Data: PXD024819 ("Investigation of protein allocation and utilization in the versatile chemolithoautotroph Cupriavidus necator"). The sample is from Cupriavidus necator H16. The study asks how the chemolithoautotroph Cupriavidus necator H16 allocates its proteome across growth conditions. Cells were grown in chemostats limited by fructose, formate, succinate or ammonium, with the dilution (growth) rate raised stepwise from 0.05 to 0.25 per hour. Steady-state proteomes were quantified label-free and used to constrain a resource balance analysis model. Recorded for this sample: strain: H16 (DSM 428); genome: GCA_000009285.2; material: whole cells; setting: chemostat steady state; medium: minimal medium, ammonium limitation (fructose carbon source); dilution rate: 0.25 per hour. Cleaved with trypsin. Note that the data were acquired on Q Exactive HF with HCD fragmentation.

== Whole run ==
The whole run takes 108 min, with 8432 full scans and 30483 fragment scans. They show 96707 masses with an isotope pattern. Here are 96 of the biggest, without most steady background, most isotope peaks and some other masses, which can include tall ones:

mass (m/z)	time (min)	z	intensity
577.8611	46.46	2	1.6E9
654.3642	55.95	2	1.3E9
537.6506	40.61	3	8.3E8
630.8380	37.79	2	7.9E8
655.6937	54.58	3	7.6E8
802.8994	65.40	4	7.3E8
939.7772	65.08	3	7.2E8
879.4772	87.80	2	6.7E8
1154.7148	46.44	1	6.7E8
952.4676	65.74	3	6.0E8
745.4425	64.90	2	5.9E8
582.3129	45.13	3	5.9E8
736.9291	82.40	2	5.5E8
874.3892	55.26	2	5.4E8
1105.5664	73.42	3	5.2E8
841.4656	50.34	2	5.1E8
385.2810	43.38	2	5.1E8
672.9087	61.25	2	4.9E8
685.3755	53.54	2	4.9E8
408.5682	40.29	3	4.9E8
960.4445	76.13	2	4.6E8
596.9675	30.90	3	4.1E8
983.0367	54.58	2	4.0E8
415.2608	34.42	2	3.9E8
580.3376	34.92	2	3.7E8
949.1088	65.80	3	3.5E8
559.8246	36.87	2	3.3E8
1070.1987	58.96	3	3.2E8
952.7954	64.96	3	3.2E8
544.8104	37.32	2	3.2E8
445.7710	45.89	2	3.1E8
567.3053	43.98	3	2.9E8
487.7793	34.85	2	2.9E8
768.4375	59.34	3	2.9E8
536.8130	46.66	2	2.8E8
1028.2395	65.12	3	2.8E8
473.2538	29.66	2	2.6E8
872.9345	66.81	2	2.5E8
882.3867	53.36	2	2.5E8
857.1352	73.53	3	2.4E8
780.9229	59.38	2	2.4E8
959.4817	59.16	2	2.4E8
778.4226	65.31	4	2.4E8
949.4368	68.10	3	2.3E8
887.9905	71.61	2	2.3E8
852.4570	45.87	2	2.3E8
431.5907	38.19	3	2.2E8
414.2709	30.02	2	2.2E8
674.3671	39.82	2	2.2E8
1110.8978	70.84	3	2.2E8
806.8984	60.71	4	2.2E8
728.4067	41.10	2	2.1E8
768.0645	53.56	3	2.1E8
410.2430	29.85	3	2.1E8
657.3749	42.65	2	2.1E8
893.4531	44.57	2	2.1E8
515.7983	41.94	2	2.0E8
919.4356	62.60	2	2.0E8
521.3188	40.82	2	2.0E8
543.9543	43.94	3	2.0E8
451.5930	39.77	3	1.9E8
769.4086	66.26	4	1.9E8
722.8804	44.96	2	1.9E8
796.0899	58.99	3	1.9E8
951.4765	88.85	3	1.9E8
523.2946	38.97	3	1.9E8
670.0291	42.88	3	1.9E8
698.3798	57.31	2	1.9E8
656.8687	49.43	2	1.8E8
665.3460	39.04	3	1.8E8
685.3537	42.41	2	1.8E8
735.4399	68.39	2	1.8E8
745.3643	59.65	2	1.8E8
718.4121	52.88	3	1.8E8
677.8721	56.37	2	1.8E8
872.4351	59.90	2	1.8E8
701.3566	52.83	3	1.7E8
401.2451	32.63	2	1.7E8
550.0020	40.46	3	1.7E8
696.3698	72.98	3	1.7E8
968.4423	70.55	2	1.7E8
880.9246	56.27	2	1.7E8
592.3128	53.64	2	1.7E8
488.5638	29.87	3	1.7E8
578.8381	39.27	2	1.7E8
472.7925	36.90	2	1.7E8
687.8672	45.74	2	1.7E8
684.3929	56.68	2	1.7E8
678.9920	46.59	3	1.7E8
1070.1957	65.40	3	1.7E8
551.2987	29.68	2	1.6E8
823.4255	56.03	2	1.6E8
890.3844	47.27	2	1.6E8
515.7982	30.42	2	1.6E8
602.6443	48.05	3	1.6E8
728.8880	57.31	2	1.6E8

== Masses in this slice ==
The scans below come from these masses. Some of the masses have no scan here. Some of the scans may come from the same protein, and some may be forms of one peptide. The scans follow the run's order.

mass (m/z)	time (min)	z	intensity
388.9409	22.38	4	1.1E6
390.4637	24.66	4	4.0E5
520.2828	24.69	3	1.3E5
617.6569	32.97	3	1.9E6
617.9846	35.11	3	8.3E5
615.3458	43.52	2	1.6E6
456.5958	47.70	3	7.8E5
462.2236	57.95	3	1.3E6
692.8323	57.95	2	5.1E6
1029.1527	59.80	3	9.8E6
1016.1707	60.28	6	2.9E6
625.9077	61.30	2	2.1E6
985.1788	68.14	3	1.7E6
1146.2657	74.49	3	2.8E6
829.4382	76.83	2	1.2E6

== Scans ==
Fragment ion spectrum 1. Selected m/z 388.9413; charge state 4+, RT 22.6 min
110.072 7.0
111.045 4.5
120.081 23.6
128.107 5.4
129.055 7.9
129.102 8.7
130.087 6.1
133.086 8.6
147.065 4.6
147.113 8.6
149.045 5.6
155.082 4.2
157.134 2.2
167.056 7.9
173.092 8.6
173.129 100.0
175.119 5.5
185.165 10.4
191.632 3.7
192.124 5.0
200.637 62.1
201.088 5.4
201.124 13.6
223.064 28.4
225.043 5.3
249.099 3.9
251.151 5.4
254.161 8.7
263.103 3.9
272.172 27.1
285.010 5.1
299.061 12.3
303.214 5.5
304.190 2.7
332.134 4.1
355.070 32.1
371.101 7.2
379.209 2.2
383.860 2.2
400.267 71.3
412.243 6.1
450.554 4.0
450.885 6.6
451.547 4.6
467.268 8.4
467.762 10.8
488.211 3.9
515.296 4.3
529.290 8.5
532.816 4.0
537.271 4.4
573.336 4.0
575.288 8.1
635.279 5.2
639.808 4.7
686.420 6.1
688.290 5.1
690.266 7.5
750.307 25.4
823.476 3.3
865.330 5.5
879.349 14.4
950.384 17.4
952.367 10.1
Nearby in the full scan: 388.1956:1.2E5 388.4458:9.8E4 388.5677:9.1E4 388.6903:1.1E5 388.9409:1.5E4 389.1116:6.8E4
Fragment assignments: nothing assigned
Best candidate: unassigned

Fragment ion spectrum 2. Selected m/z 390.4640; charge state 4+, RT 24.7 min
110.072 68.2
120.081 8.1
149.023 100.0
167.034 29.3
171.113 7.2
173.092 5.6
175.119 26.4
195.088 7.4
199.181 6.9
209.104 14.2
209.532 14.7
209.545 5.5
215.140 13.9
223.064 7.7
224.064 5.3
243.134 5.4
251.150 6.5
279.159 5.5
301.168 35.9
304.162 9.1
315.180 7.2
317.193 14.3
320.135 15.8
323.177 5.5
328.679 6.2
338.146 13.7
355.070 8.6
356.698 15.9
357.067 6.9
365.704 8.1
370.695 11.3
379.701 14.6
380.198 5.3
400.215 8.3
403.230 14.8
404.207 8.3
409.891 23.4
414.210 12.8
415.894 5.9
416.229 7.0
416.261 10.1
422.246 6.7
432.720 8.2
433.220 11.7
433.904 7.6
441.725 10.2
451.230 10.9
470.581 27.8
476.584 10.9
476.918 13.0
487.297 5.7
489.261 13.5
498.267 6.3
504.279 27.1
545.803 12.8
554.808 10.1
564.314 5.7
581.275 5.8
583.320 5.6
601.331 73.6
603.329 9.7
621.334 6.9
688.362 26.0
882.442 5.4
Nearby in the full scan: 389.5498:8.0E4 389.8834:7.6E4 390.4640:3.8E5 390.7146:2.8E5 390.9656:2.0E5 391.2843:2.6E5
Fragment assignments: 175.12 (y1) | 304.16 (y2) | 403.23 (y3) | 504.28 (y4) | 601.33 (y5) | 301.17 (y5(2+)) | 688.36 (y6) | 882.44 (y8) | 441.73 (y8(2+)) | 498.27 (y9(2+)) | 554.81 (y10(2+)) | 415.89 (y11(3+)) | 243.13 (b2) | 451.23 (b4) | 564.31 (b5) | 583.32 (y5-18) | 404.21 (y7-18(2+)) | 432.72 (y8-18(2+)) | 489.26 (y9-18(2+)) | 545.80 (y10-18(2+)) | 433.22 (b4-18) | 215.14 (a2) | 171.11 (int. IG) | 195.09 (int. GH) | 209.10 (int. AH) | 251.15 (int. HL) | 320.14 (int. EAH-18) | 338.15 (int. EAH) | 110.07 (Imm-H) | 416.23 (y11(3+)+i)
Best candidate: LEAHLIGHSPTVER
Estimated confidence: 99%
Protein: Response regulator of C4-dicarboxylate transportsystem (gltR2, Q0KDT2)

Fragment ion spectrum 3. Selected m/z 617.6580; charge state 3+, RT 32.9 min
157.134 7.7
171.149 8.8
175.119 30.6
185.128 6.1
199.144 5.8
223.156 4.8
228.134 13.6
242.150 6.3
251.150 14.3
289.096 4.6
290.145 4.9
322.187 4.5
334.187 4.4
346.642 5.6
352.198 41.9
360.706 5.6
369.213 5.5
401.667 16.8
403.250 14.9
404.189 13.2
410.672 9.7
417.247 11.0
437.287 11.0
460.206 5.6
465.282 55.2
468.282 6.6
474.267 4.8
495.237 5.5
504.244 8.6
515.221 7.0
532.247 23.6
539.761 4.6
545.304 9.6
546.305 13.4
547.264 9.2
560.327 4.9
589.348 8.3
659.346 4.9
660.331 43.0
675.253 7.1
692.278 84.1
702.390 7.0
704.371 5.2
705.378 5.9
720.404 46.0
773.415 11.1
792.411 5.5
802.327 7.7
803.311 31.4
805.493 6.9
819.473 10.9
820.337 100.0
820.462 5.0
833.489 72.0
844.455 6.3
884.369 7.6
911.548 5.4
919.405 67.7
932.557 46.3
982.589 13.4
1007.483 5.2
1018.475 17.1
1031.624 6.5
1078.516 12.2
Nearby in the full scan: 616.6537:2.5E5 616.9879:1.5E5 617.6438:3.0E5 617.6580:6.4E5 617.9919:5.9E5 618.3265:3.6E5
Fragment assignments: 175.12 (y1) | 290.15 (y2) | 404.19 (y3) | 532.25 (y4) | 692.28 (y5) | 346.64 (y5(2+)) | 820.34 (y6) | 410.67 (y6(2+)) | 919.41 (y7) | 460.21 (y7(2+)) | 1018.48 (y8) | 352.20 (b3) | 465.28 (b4) | 720.40 (b7) | 360.71 (b7(2+)) | 833.49 (b8) | 417.25 (b8(2+)) | 932.56 (b9) | 1031.62 (b10) | 515.22 (y4-17) | 675.25 (y5-17) | 802.33 (y6-18) | 803.31 (y6-17) | 401.67 (y6-18(2+)) | 334.19 (b3-18) | 702.39 (b7-18) | 437.29 (a4) | 805.49 (a8) | 171.15 (int. VV-28) | 199.14 (int. VV) | 223.16 (int. HI-28) | 228.13 (int. VQ) | 251.15 (int. HI) | 289.10 (int. QC(cam)) | 369.21 (int. IPTG) | 468.28 (int. PTGIV)
Best candidate: ITHIPTGIVVQC(cam)QNDR
Estimated confidence: 99%
Protein: Peptide chain release factor 2 (prfB, A0AAE5ZBJ8)

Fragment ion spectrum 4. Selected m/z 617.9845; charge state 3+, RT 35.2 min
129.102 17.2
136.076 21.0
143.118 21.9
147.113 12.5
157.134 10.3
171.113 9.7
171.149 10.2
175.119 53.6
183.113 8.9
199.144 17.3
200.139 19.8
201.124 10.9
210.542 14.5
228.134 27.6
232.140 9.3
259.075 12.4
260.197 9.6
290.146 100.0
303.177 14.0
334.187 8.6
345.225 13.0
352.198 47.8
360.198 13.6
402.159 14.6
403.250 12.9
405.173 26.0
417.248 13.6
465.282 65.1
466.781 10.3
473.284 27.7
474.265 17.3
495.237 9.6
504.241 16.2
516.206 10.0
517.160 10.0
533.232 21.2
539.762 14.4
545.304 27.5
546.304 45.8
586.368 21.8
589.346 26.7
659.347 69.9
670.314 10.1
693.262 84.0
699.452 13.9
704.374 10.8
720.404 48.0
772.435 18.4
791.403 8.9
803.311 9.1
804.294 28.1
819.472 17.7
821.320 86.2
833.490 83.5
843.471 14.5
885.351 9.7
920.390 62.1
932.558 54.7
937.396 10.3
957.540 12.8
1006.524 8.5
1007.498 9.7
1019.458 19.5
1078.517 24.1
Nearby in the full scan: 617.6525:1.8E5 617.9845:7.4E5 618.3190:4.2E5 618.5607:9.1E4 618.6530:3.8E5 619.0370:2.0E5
Compared with scan 3, this peptide measures about 0.98 Da heavier. Recurring here: scan 3's b3, b4, b7, b8, b8(2+), b9, y1 and y2. Shifted by that mass: scan 3's y3 to 405.17, y4 to 533.23, y5 to 693.26, y6 to 821.32, y7 to 920.39.
Fragment assignments: 175.12 (y1) | 290.15 (y2) | 405.17 (y3) | 533.23 (y4) | 693.26 (y5) | 821.32 (y6) | 920.39 (y7) | 1019.46 (y8) | 352.20 (b3) | 465.28 (b4) | 720.40 (b7) | 833.49 (b8) | 417.25 (b8(2+)) | 932.56 (b9) | 466.78 (b9(2+)) | 516.21 (y4-17) | 803.31 (y6-18) | 804.29 (y6-17) | 402.16 (y6-18(2+)) | 334.19 (b3-18) | 143.12 (int. GI-28) | 171.11 (int. GI) | 171.15 (int. VV-28) | 199.14 (int. VV) | 200.14 (int. VQ-28) | 228.13 (int. VQ)
Best candidate: ITHIPTGIVVQC(cam)QN(deam)DR
Estimated confidence: 99%
Protein: Peptide chain release factor 2 (prfB, A0AAE5ZBJ8)

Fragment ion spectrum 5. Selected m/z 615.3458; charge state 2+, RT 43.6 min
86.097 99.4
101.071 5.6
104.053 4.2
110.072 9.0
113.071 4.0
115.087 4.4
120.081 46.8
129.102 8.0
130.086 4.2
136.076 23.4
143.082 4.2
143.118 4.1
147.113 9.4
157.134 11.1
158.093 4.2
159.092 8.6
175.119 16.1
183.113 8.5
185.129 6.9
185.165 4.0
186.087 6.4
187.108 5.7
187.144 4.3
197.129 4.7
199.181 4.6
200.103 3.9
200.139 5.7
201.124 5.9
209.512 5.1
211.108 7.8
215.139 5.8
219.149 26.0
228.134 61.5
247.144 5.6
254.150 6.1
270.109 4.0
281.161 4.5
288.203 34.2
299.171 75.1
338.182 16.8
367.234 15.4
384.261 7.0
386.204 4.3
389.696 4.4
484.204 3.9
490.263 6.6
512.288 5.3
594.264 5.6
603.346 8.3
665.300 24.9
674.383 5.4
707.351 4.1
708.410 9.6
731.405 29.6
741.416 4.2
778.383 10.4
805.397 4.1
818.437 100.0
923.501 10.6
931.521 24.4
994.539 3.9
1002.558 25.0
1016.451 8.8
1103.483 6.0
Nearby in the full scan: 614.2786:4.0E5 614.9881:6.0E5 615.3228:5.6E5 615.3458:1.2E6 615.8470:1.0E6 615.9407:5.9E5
Fragment assignments: 175.12 (y1) | 288.20 (y2) | 490.26 (y4) | 603.35 (y5) | 674.38 (y6) | 731.41 (y7) | 818.44 (y8) | 931.52 (y9) | 1002.56 (y10) | 228.13 (b2) | 299.17 (b3) | 158.09 (y1-17) | 386.20 (y3-17) | 211.11 (b2-17) | 281.16 (b3-18) | 200.14 (a2) | 157.13 (int. AI-28) | 183.11 (int. IS-18) | 185.13 (int. AI) | 186.09 (int. NA) | 201.12 (int. IS) | 86.10 (Imm-L/I)
Best candidate: LNAISGAISDLR
Estimated confidence: 99%
Protein: Peptide chain release factor 2 (prfB, A0AAE5ZBJ8)

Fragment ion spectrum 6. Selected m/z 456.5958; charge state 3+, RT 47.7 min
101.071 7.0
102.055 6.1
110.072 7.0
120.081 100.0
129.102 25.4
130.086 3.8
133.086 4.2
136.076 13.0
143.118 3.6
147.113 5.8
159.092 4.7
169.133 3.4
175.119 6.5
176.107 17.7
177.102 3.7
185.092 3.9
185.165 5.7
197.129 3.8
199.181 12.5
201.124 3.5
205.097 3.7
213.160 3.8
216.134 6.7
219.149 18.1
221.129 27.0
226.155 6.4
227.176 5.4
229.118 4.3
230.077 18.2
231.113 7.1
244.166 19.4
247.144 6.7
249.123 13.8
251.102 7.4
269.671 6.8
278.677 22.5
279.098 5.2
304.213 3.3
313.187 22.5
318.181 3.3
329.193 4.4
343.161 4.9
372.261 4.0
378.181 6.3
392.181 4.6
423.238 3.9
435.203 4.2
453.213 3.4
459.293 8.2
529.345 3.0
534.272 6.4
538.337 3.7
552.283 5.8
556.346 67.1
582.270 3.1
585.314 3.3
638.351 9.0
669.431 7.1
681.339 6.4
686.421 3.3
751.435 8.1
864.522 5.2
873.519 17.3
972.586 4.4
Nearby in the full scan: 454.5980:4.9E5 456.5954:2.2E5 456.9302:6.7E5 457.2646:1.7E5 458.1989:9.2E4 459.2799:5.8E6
Fragment assignments: 147.11 (y1) | 244.17 (y2) | 372.26 (y3) | 459.29 (y4) | 556.35 (y5) | 278.68 (y5(2+)) | 669.43 (y6) | 873.52 (y8) | 972.59 (y9) | 249.12 (b2) | 552.28 (b5) | 129.10 (y1-18) | 130.09 (y1-17) | 226.16 (y2-18) | 538.34 (y5-18) | 269.67 (y5-18(2+)) | 231.11 (b2-18) | 378.18 (b3-18) | 534.27 (b5-18) | 681.34 (b6-18) | 221.13 (a2) | 177.10 (int. GF-28) | 185.09 (int. PS) | 205.10 (int. GF) | 216.13 (int. SK) | 219.15 (int. FV-28) | 247.14 (int. FV) | 313.19 (int. PSK) | 318.18 (int. GFL) | 120.08 (Imm-F)
Best candidate: FTFVGFLPSKPK
Estimated confidence: 99%
Protein: Ribosomal RNA small subunit methyltransferase I (rsmI, Q0K5T3)

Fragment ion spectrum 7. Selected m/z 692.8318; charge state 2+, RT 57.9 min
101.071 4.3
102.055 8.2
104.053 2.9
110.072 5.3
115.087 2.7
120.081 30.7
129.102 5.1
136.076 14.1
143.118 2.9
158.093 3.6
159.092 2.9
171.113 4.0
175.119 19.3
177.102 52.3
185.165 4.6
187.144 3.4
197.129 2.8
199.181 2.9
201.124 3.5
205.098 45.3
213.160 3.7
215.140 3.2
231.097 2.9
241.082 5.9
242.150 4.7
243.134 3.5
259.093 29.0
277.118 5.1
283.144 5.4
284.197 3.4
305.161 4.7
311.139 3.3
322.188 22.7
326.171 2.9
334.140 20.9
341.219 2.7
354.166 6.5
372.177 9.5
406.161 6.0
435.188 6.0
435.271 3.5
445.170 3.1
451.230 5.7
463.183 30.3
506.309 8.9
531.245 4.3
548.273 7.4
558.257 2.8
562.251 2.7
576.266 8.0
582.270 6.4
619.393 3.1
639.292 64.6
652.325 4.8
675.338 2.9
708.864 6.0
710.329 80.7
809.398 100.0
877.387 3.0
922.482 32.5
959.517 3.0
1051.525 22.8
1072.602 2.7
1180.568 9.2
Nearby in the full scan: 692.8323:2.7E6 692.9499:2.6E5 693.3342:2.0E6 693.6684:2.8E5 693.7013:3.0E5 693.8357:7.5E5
Fragment assignments: 175.12 (y1) | 322.19 (y2) | 451.23 (y3) | 582.27 (y4) | 639.29 (y5) | 710.33 (y6) | 809.40 (y7) | 922.48 (y8) | 1051.53 (y9) | 1180.57 (y10) | 205.10 (b2) | 334.14 (b3) | 463.18 (b4) | 576.27 (b5) | 675.34 (b6) | 158.09 (y1-17) | 305.16 (y2-17) | 445.17 (b4-18) | 558.26 (b5-18) | 177.10 (a2) | 435.19 (a4) | 548.27 (a5) | 143.12 (int. VA-28) | 171.11 (int. VA) | 185.17 (int. IV-28) | 213.16 (int. IV) | 215.14 (int. EI-28) | 231.10 (int. EE-28) | 241.08 (int. EE-18) | 243.13 (int. EI) | 259.09 (int. EE) | 277.12 (int. FE) | 284.20 (int. IVA) | 341.22 (int. IVAG) | 354.17 (int. EEI-18) | 372.18 (int. EEI) | 406.16 (int. FEE) | 102.06 (Imm-E) | 104.05 (Imm-M) | 120.08 (Imm-F)
Best candidate: GFEEIVAGMEFR
Estimated confidence: 99%
Protein: Peptide chain release factor 2 (prfB, A0AAE5ZBJ8)

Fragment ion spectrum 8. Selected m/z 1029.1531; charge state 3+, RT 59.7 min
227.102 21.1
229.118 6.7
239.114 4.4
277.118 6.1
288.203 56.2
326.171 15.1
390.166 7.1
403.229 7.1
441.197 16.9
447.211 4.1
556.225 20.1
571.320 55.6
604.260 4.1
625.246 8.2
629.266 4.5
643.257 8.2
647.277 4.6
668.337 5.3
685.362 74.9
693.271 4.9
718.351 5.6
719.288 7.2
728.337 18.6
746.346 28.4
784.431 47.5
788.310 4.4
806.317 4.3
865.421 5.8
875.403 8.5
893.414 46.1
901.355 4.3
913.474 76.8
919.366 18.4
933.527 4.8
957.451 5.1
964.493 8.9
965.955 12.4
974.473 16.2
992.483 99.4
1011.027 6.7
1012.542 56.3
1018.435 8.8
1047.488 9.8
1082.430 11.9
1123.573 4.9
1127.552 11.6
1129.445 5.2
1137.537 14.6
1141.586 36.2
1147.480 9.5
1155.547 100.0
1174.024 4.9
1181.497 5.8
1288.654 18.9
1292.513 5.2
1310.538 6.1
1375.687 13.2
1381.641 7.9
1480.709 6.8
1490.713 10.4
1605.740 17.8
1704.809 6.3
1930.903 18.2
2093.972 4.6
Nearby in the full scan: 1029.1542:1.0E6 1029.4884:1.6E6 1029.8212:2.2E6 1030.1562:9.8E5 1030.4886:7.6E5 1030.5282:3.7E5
Fragment assignments: 288.20 (y2) | 403.23 (y3) | 571.32 (y5) | 685.36 (y6) | 784.43 (y7) | 913.47 (y8) | 1012.54 (y9) | 1141.59 (y10) | 1288.65 (y11) | 1375.69 (y12) | 1490.71 (y13) | 1605.74 (y14) | 1704.81 (y15) | 1930.90 (y17) | 965.96 (y17(2+)) | 2093.97 (y18) | 1047.49 (y18(2+)) | 239.11 (b2) | 647.28 (b6) | 746.35 (b7) | 893.41 (b8) | 447.21 (b8(2+)) | 992.48 (b9) | 1155.55 (b10) | 1381.64 (b12) | 1480.71 (b13) | 668.34 (y6-17) | 1123.57 (y10-18) | 629.27 (b6-18) | 728.34 (b7-18) | 875.40 (b8-18) | 974.47 (b9-18) | 1137.54 (b10-18) | 718.35 (a7) | 865.42 (a8) | 964.49 (a9) | 1127.55 (a10) | 227.10 (int. PE) | 229.12 (int. EV) | 277.12 (int. FE) | 326.17 (int. PEV) | 390.17 (int. YPE) | 441.20 (int. PEVD) | 556.23 (int. PEVDD) | 643.26 (int. PEVDDS)
Best candidate: HTSFSSVFVYPEVDDSFEVEVNPADLR
Estimated confidence: 99%
Protein: Peptide chain release factor 2 (prfB, A0AAE5ZBJ8)

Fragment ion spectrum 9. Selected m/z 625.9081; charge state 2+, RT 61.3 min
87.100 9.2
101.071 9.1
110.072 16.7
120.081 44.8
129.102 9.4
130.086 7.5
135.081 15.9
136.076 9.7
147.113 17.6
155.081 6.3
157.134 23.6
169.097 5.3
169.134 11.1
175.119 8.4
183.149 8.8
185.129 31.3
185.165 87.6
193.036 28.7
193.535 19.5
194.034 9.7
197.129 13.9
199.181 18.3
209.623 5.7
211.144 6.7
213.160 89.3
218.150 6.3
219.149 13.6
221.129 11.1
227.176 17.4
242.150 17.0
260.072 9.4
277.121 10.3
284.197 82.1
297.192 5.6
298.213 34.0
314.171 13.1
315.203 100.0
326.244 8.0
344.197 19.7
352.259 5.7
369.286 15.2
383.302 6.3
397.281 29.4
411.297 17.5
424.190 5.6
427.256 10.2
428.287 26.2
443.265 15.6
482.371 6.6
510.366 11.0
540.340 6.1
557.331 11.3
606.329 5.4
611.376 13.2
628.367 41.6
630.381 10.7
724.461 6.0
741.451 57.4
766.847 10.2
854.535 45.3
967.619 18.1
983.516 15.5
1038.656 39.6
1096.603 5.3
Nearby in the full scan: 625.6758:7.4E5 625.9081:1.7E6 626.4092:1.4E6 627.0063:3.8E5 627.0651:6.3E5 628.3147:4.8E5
Fragment assignments: 147.11 (y1) | 218.15 (y2) | 315.20 (y3) | 428.29 (y4) | 557.33 (y5) | 628.37 (y6) | 741.45 (y7) | 854.54 (y8) | 967.62 (y9) | 1038.66 (y10) | 213.16 (b2) | 284.20 (b3) | 397.28 (b4) | 510.37 (b5) | 129.10 (y1-18) | 130.09 (y1-17) | 297.19 (y3-18) | 185.17 (a2) | 369.29 (a4) | 482.37 (a5) | 157.13 (int. LA-28) | 169.10 (int. PA) | 183.15 (int. LP-28) | 185.13 (int. LA) | 199.18 (int. LL-28) | 211.14 (int. LP) | 227.18 (int. LL) | 298.21 (int. LAL) | 314.17 (int. LAE) | 411.30 (int. LALL) | 427.26 (int. LLAE)
Best candidate: VLALLLAELPAK
Estimated confidence: 99%
Protein: Ribosomal RNA small subunit methyltransferase I (rsmI, Q0K5T3)

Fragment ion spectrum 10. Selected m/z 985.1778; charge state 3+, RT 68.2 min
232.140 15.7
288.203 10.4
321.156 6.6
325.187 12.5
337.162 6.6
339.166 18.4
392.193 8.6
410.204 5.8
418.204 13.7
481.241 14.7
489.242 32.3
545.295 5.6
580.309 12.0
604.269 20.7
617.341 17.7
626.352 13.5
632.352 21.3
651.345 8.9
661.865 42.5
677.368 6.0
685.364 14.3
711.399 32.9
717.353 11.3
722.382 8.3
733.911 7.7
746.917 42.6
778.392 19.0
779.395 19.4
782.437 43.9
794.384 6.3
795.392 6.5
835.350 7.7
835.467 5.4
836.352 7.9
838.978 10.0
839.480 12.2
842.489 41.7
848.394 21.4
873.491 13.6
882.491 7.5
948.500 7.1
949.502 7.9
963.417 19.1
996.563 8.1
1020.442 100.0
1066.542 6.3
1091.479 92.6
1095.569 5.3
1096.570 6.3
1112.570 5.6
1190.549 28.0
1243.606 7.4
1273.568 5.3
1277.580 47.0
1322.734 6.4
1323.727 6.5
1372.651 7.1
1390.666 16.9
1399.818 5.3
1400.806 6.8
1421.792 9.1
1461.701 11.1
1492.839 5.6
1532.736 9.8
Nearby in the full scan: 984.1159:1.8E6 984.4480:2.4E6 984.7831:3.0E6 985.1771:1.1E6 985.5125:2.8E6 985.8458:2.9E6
Fragment assignments: 232.14 (y2) | 418.20 (y4) | 489.24 (y5) | 604.27 (y6) | 717.35 (y7) | 848.39 (y8) | 963.42 (y9) | 1020.44 (y10) | 1091.48 (y11) | 1190.55 (y12) | 1277.58 (y13) | 1390.67 (y14) | 1461.70 (y15) | 1532.74 (y16) | 337.16 (b4) | 632.35 (b7) | 842.49 (b9) | 996.56 (b11) | 626.35 (b14(2+)) | 1322.73 (b15) | 661.87 (b15(2+)) | 1421.79 (b16) | 711.40 (b16(2+)) | 1492.84 (b17) | 746.92 (b17(2+)) | 782.44 (b18(2+)) | 838.98 (b19(2+)) | 882.49 (b20(2+)) | 1372.65 (y14-18) | 617.34 (b14-18(2+)) | 873.49 (b20-18(2+)) | 339.17 (int. PGPS) | 410.20 (int. PGPSA) | 481.24 (int. PGPSAA) | 839.48 (b19(2+)+i) | 1323.73 (b15+i)
Best candidate: AAGHPVVPLPGPSAAVAALSVAGDMLDAGEGR
Estimated confidence: 99%
Protein: Ribosomal RNA small subunit methyltransferase I (rsmI, Q0K5T3)

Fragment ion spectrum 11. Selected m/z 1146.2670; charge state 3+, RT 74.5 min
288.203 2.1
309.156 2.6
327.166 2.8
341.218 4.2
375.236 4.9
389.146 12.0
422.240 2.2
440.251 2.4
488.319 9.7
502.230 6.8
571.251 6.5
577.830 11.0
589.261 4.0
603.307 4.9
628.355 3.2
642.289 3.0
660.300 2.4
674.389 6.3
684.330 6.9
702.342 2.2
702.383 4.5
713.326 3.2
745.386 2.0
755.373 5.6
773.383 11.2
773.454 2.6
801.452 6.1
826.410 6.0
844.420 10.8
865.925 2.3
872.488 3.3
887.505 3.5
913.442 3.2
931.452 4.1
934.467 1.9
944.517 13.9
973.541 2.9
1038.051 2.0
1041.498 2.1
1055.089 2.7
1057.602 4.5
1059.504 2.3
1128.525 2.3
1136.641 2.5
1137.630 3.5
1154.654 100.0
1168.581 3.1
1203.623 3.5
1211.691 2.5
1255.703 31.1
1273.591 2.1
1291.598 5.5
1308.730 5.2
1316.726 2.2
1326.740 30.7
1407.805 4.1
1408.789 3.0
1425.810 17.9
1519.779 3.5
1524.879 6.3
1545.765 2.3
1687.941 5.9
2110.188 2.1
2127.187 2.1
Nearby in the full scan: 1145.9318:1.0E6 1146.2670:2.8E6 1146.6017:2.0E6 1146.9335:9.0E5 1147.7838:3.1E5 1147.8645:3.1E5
Fragment assignments: 288.20 (y2) | 375.24 (y3) | 488.32 (y4) | 674.39 (y6) | 773.45 (y7) | 944.52 (y9) | 1057.60 (y10) | 1154.65 (y11) | 577.83 (y11(2+)) | 1255.70 (y12) | 628.36 (y12(2+)) | 1326.74 (y13) | 1425.81 (y14) | 1524.88 (y15) | 1687.94 (y16) | 2127.19 (y21) | 389.15 (b3) | 502.23 (b4) | 589.26 (b5) | 702.34 (b6) | 773.38 (b7) | 844.42 (b8) | 931.45 (b9) | 1059.50 (b10) | 1136.64 (y11-18) | 1137.63 (y11-17) | 1308.73 (y13-18) | 1407.81 (y14-18) | 1408.79 (y14-17) | 1055.09 (y21-18(2+)) | 571.25 (b5-18) | 684.33 (b6-18) | 755.37 (b7-18) | 826.41 (b8-18) | 913.44 (b9-18) | 1041.50 (b10-18) | 1128.53 (b11-18) | 1291.60 (b12-18) | 745.39 (a7) | 327.17 (int. PAGT) | 440.25 (int. PAGTL)
Best candidate: SDWISLAASQSYPAGTLYVVATPIGNVADLSLR selected as M+1
Estimated confidence: 99%
Protein: Ribosomal RNA small subunit methyltransferase I (rsmI, Q0K5T3)

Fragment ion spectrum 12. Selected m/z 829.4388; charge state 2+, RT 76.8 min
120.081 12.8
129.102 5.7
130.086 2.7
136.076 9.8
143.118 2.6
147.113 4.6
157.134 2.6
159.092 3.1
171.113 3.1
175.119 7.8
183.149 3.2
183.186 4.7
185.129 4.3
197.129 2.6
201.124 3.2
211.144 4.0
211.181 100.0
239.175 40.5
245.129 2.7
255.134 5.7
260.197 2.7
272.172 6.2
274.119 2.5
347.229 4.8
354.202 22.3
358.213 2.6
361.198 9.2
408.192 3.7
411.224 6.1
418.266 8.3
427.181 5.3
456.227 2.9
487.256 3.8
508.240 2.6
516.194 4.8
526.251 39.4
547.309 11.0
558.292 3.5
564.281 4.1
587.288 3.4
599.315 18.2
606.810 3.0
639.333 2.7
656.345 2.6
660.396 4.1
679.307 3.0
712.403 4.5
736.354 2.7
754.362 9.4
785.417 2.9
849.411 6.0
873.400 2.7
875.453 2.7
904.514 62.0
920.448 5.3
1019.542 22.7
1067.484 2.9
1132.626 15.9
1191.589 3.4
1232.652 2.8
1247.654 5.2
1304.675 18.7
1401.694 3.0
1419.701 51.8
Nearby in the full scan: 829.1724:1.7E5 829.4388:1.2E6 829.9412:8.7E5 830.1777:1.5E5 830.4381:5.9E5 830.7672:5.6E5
Fragment assignments: 147.11 (y1) | 260.20 (y2) | 347.23 (y3) | 418.27 (y4) | 547.31 (y5) | 660.40 (y6) | 904.51 (y8) | 1019.54 (y9) | 1132.63 (y10) | 1247.65 (y11) | 1304.68 (y12) | 1419.70 (y13) | 239.18 (b2) | 354.20 (b3) | 411.22 (b4) | 526.25 (b5) | 639.33 (b6) | 754.36 (b7) | 129.10 (y1-18) | 130.09 (y1-17) | 1401.69 (y13-18) | 508.24 (b5-18) | 736.35 (b7-18) | 211.18 (a2) | 201.12 (int. SL) | 245.13 (int. PF) | 358.21 (int. PFI) | 487.26 (int. PFIE) | 558.29 (int. PFIEA) | 120.08 (Imm-F)
Best candidate: (+26)-VLDGDLDPFIEASLK
Estimated confidence: 70%
Protein: Peptide chain release factor 2 (prfB, A0AAE5ZBJ8), if the peptide is right

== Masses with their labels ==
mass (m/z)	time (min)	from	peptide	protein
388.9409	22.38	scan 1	no label	-
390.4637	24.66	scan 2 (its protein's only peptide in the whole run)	LEAHLIGHSPTVER	gltR2 (rests on one peptide)
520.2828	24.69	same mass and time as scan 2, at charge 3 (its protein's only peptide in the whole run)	LEAHLIGHSPTVER	gltR2 (rests on one peptide)
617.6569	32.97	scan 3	ITHIPTGIVVQC(cam)QNDR	prfB
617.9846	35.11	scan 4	ITHIPTGIVVQC(cam)QN(deam)DR	prfB
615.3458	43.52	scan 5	LNAISGAISDLR	prfB
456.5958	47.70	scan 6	FTFVGFLPSKPK	rsmI
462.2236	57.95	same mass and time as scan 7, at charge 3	GFEEIVAGMEFR	prfB
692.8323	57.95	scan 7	GFEEIVAGMEFR	prfB
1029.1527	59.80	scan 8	HTSFSSVFVYPEVDDSFEVEVNPADLR	prfB
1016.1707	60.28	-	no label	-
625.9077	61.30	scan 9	VLALLLAELPAK	rsmI
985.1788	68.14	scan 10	AAGHPVVPLPGPSAAVAALSVAGDMLDAGEGR	rsmI
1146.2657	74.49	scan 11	SDWISLAASQSYPAGTLYVVATPIGNVADLSLR selected as M+1	rsmI
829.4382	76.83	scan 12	(+26)-VLDGDLDPFIEASLK (uncertain)	prfB, if the peptide is right

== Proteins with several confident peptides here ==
- Scans 3, 4, 5, 7 and 8: 4 peptides of Peptide chain release factor 2 (prfB, A0AAE5ZBJ8). These scans cover residues 6-17, 107-118, 216-242 and 265-280 of its 367 residues. Scan 12 may belong here too.
- Scans 6, 9, 10 and 11: 4 peptides of Ribosomal RNA small subunit methyltransferase I (rsmI, Q0K5T3). These scans cover residues 2-34, 115-158 and 260-271 of its 302 residues.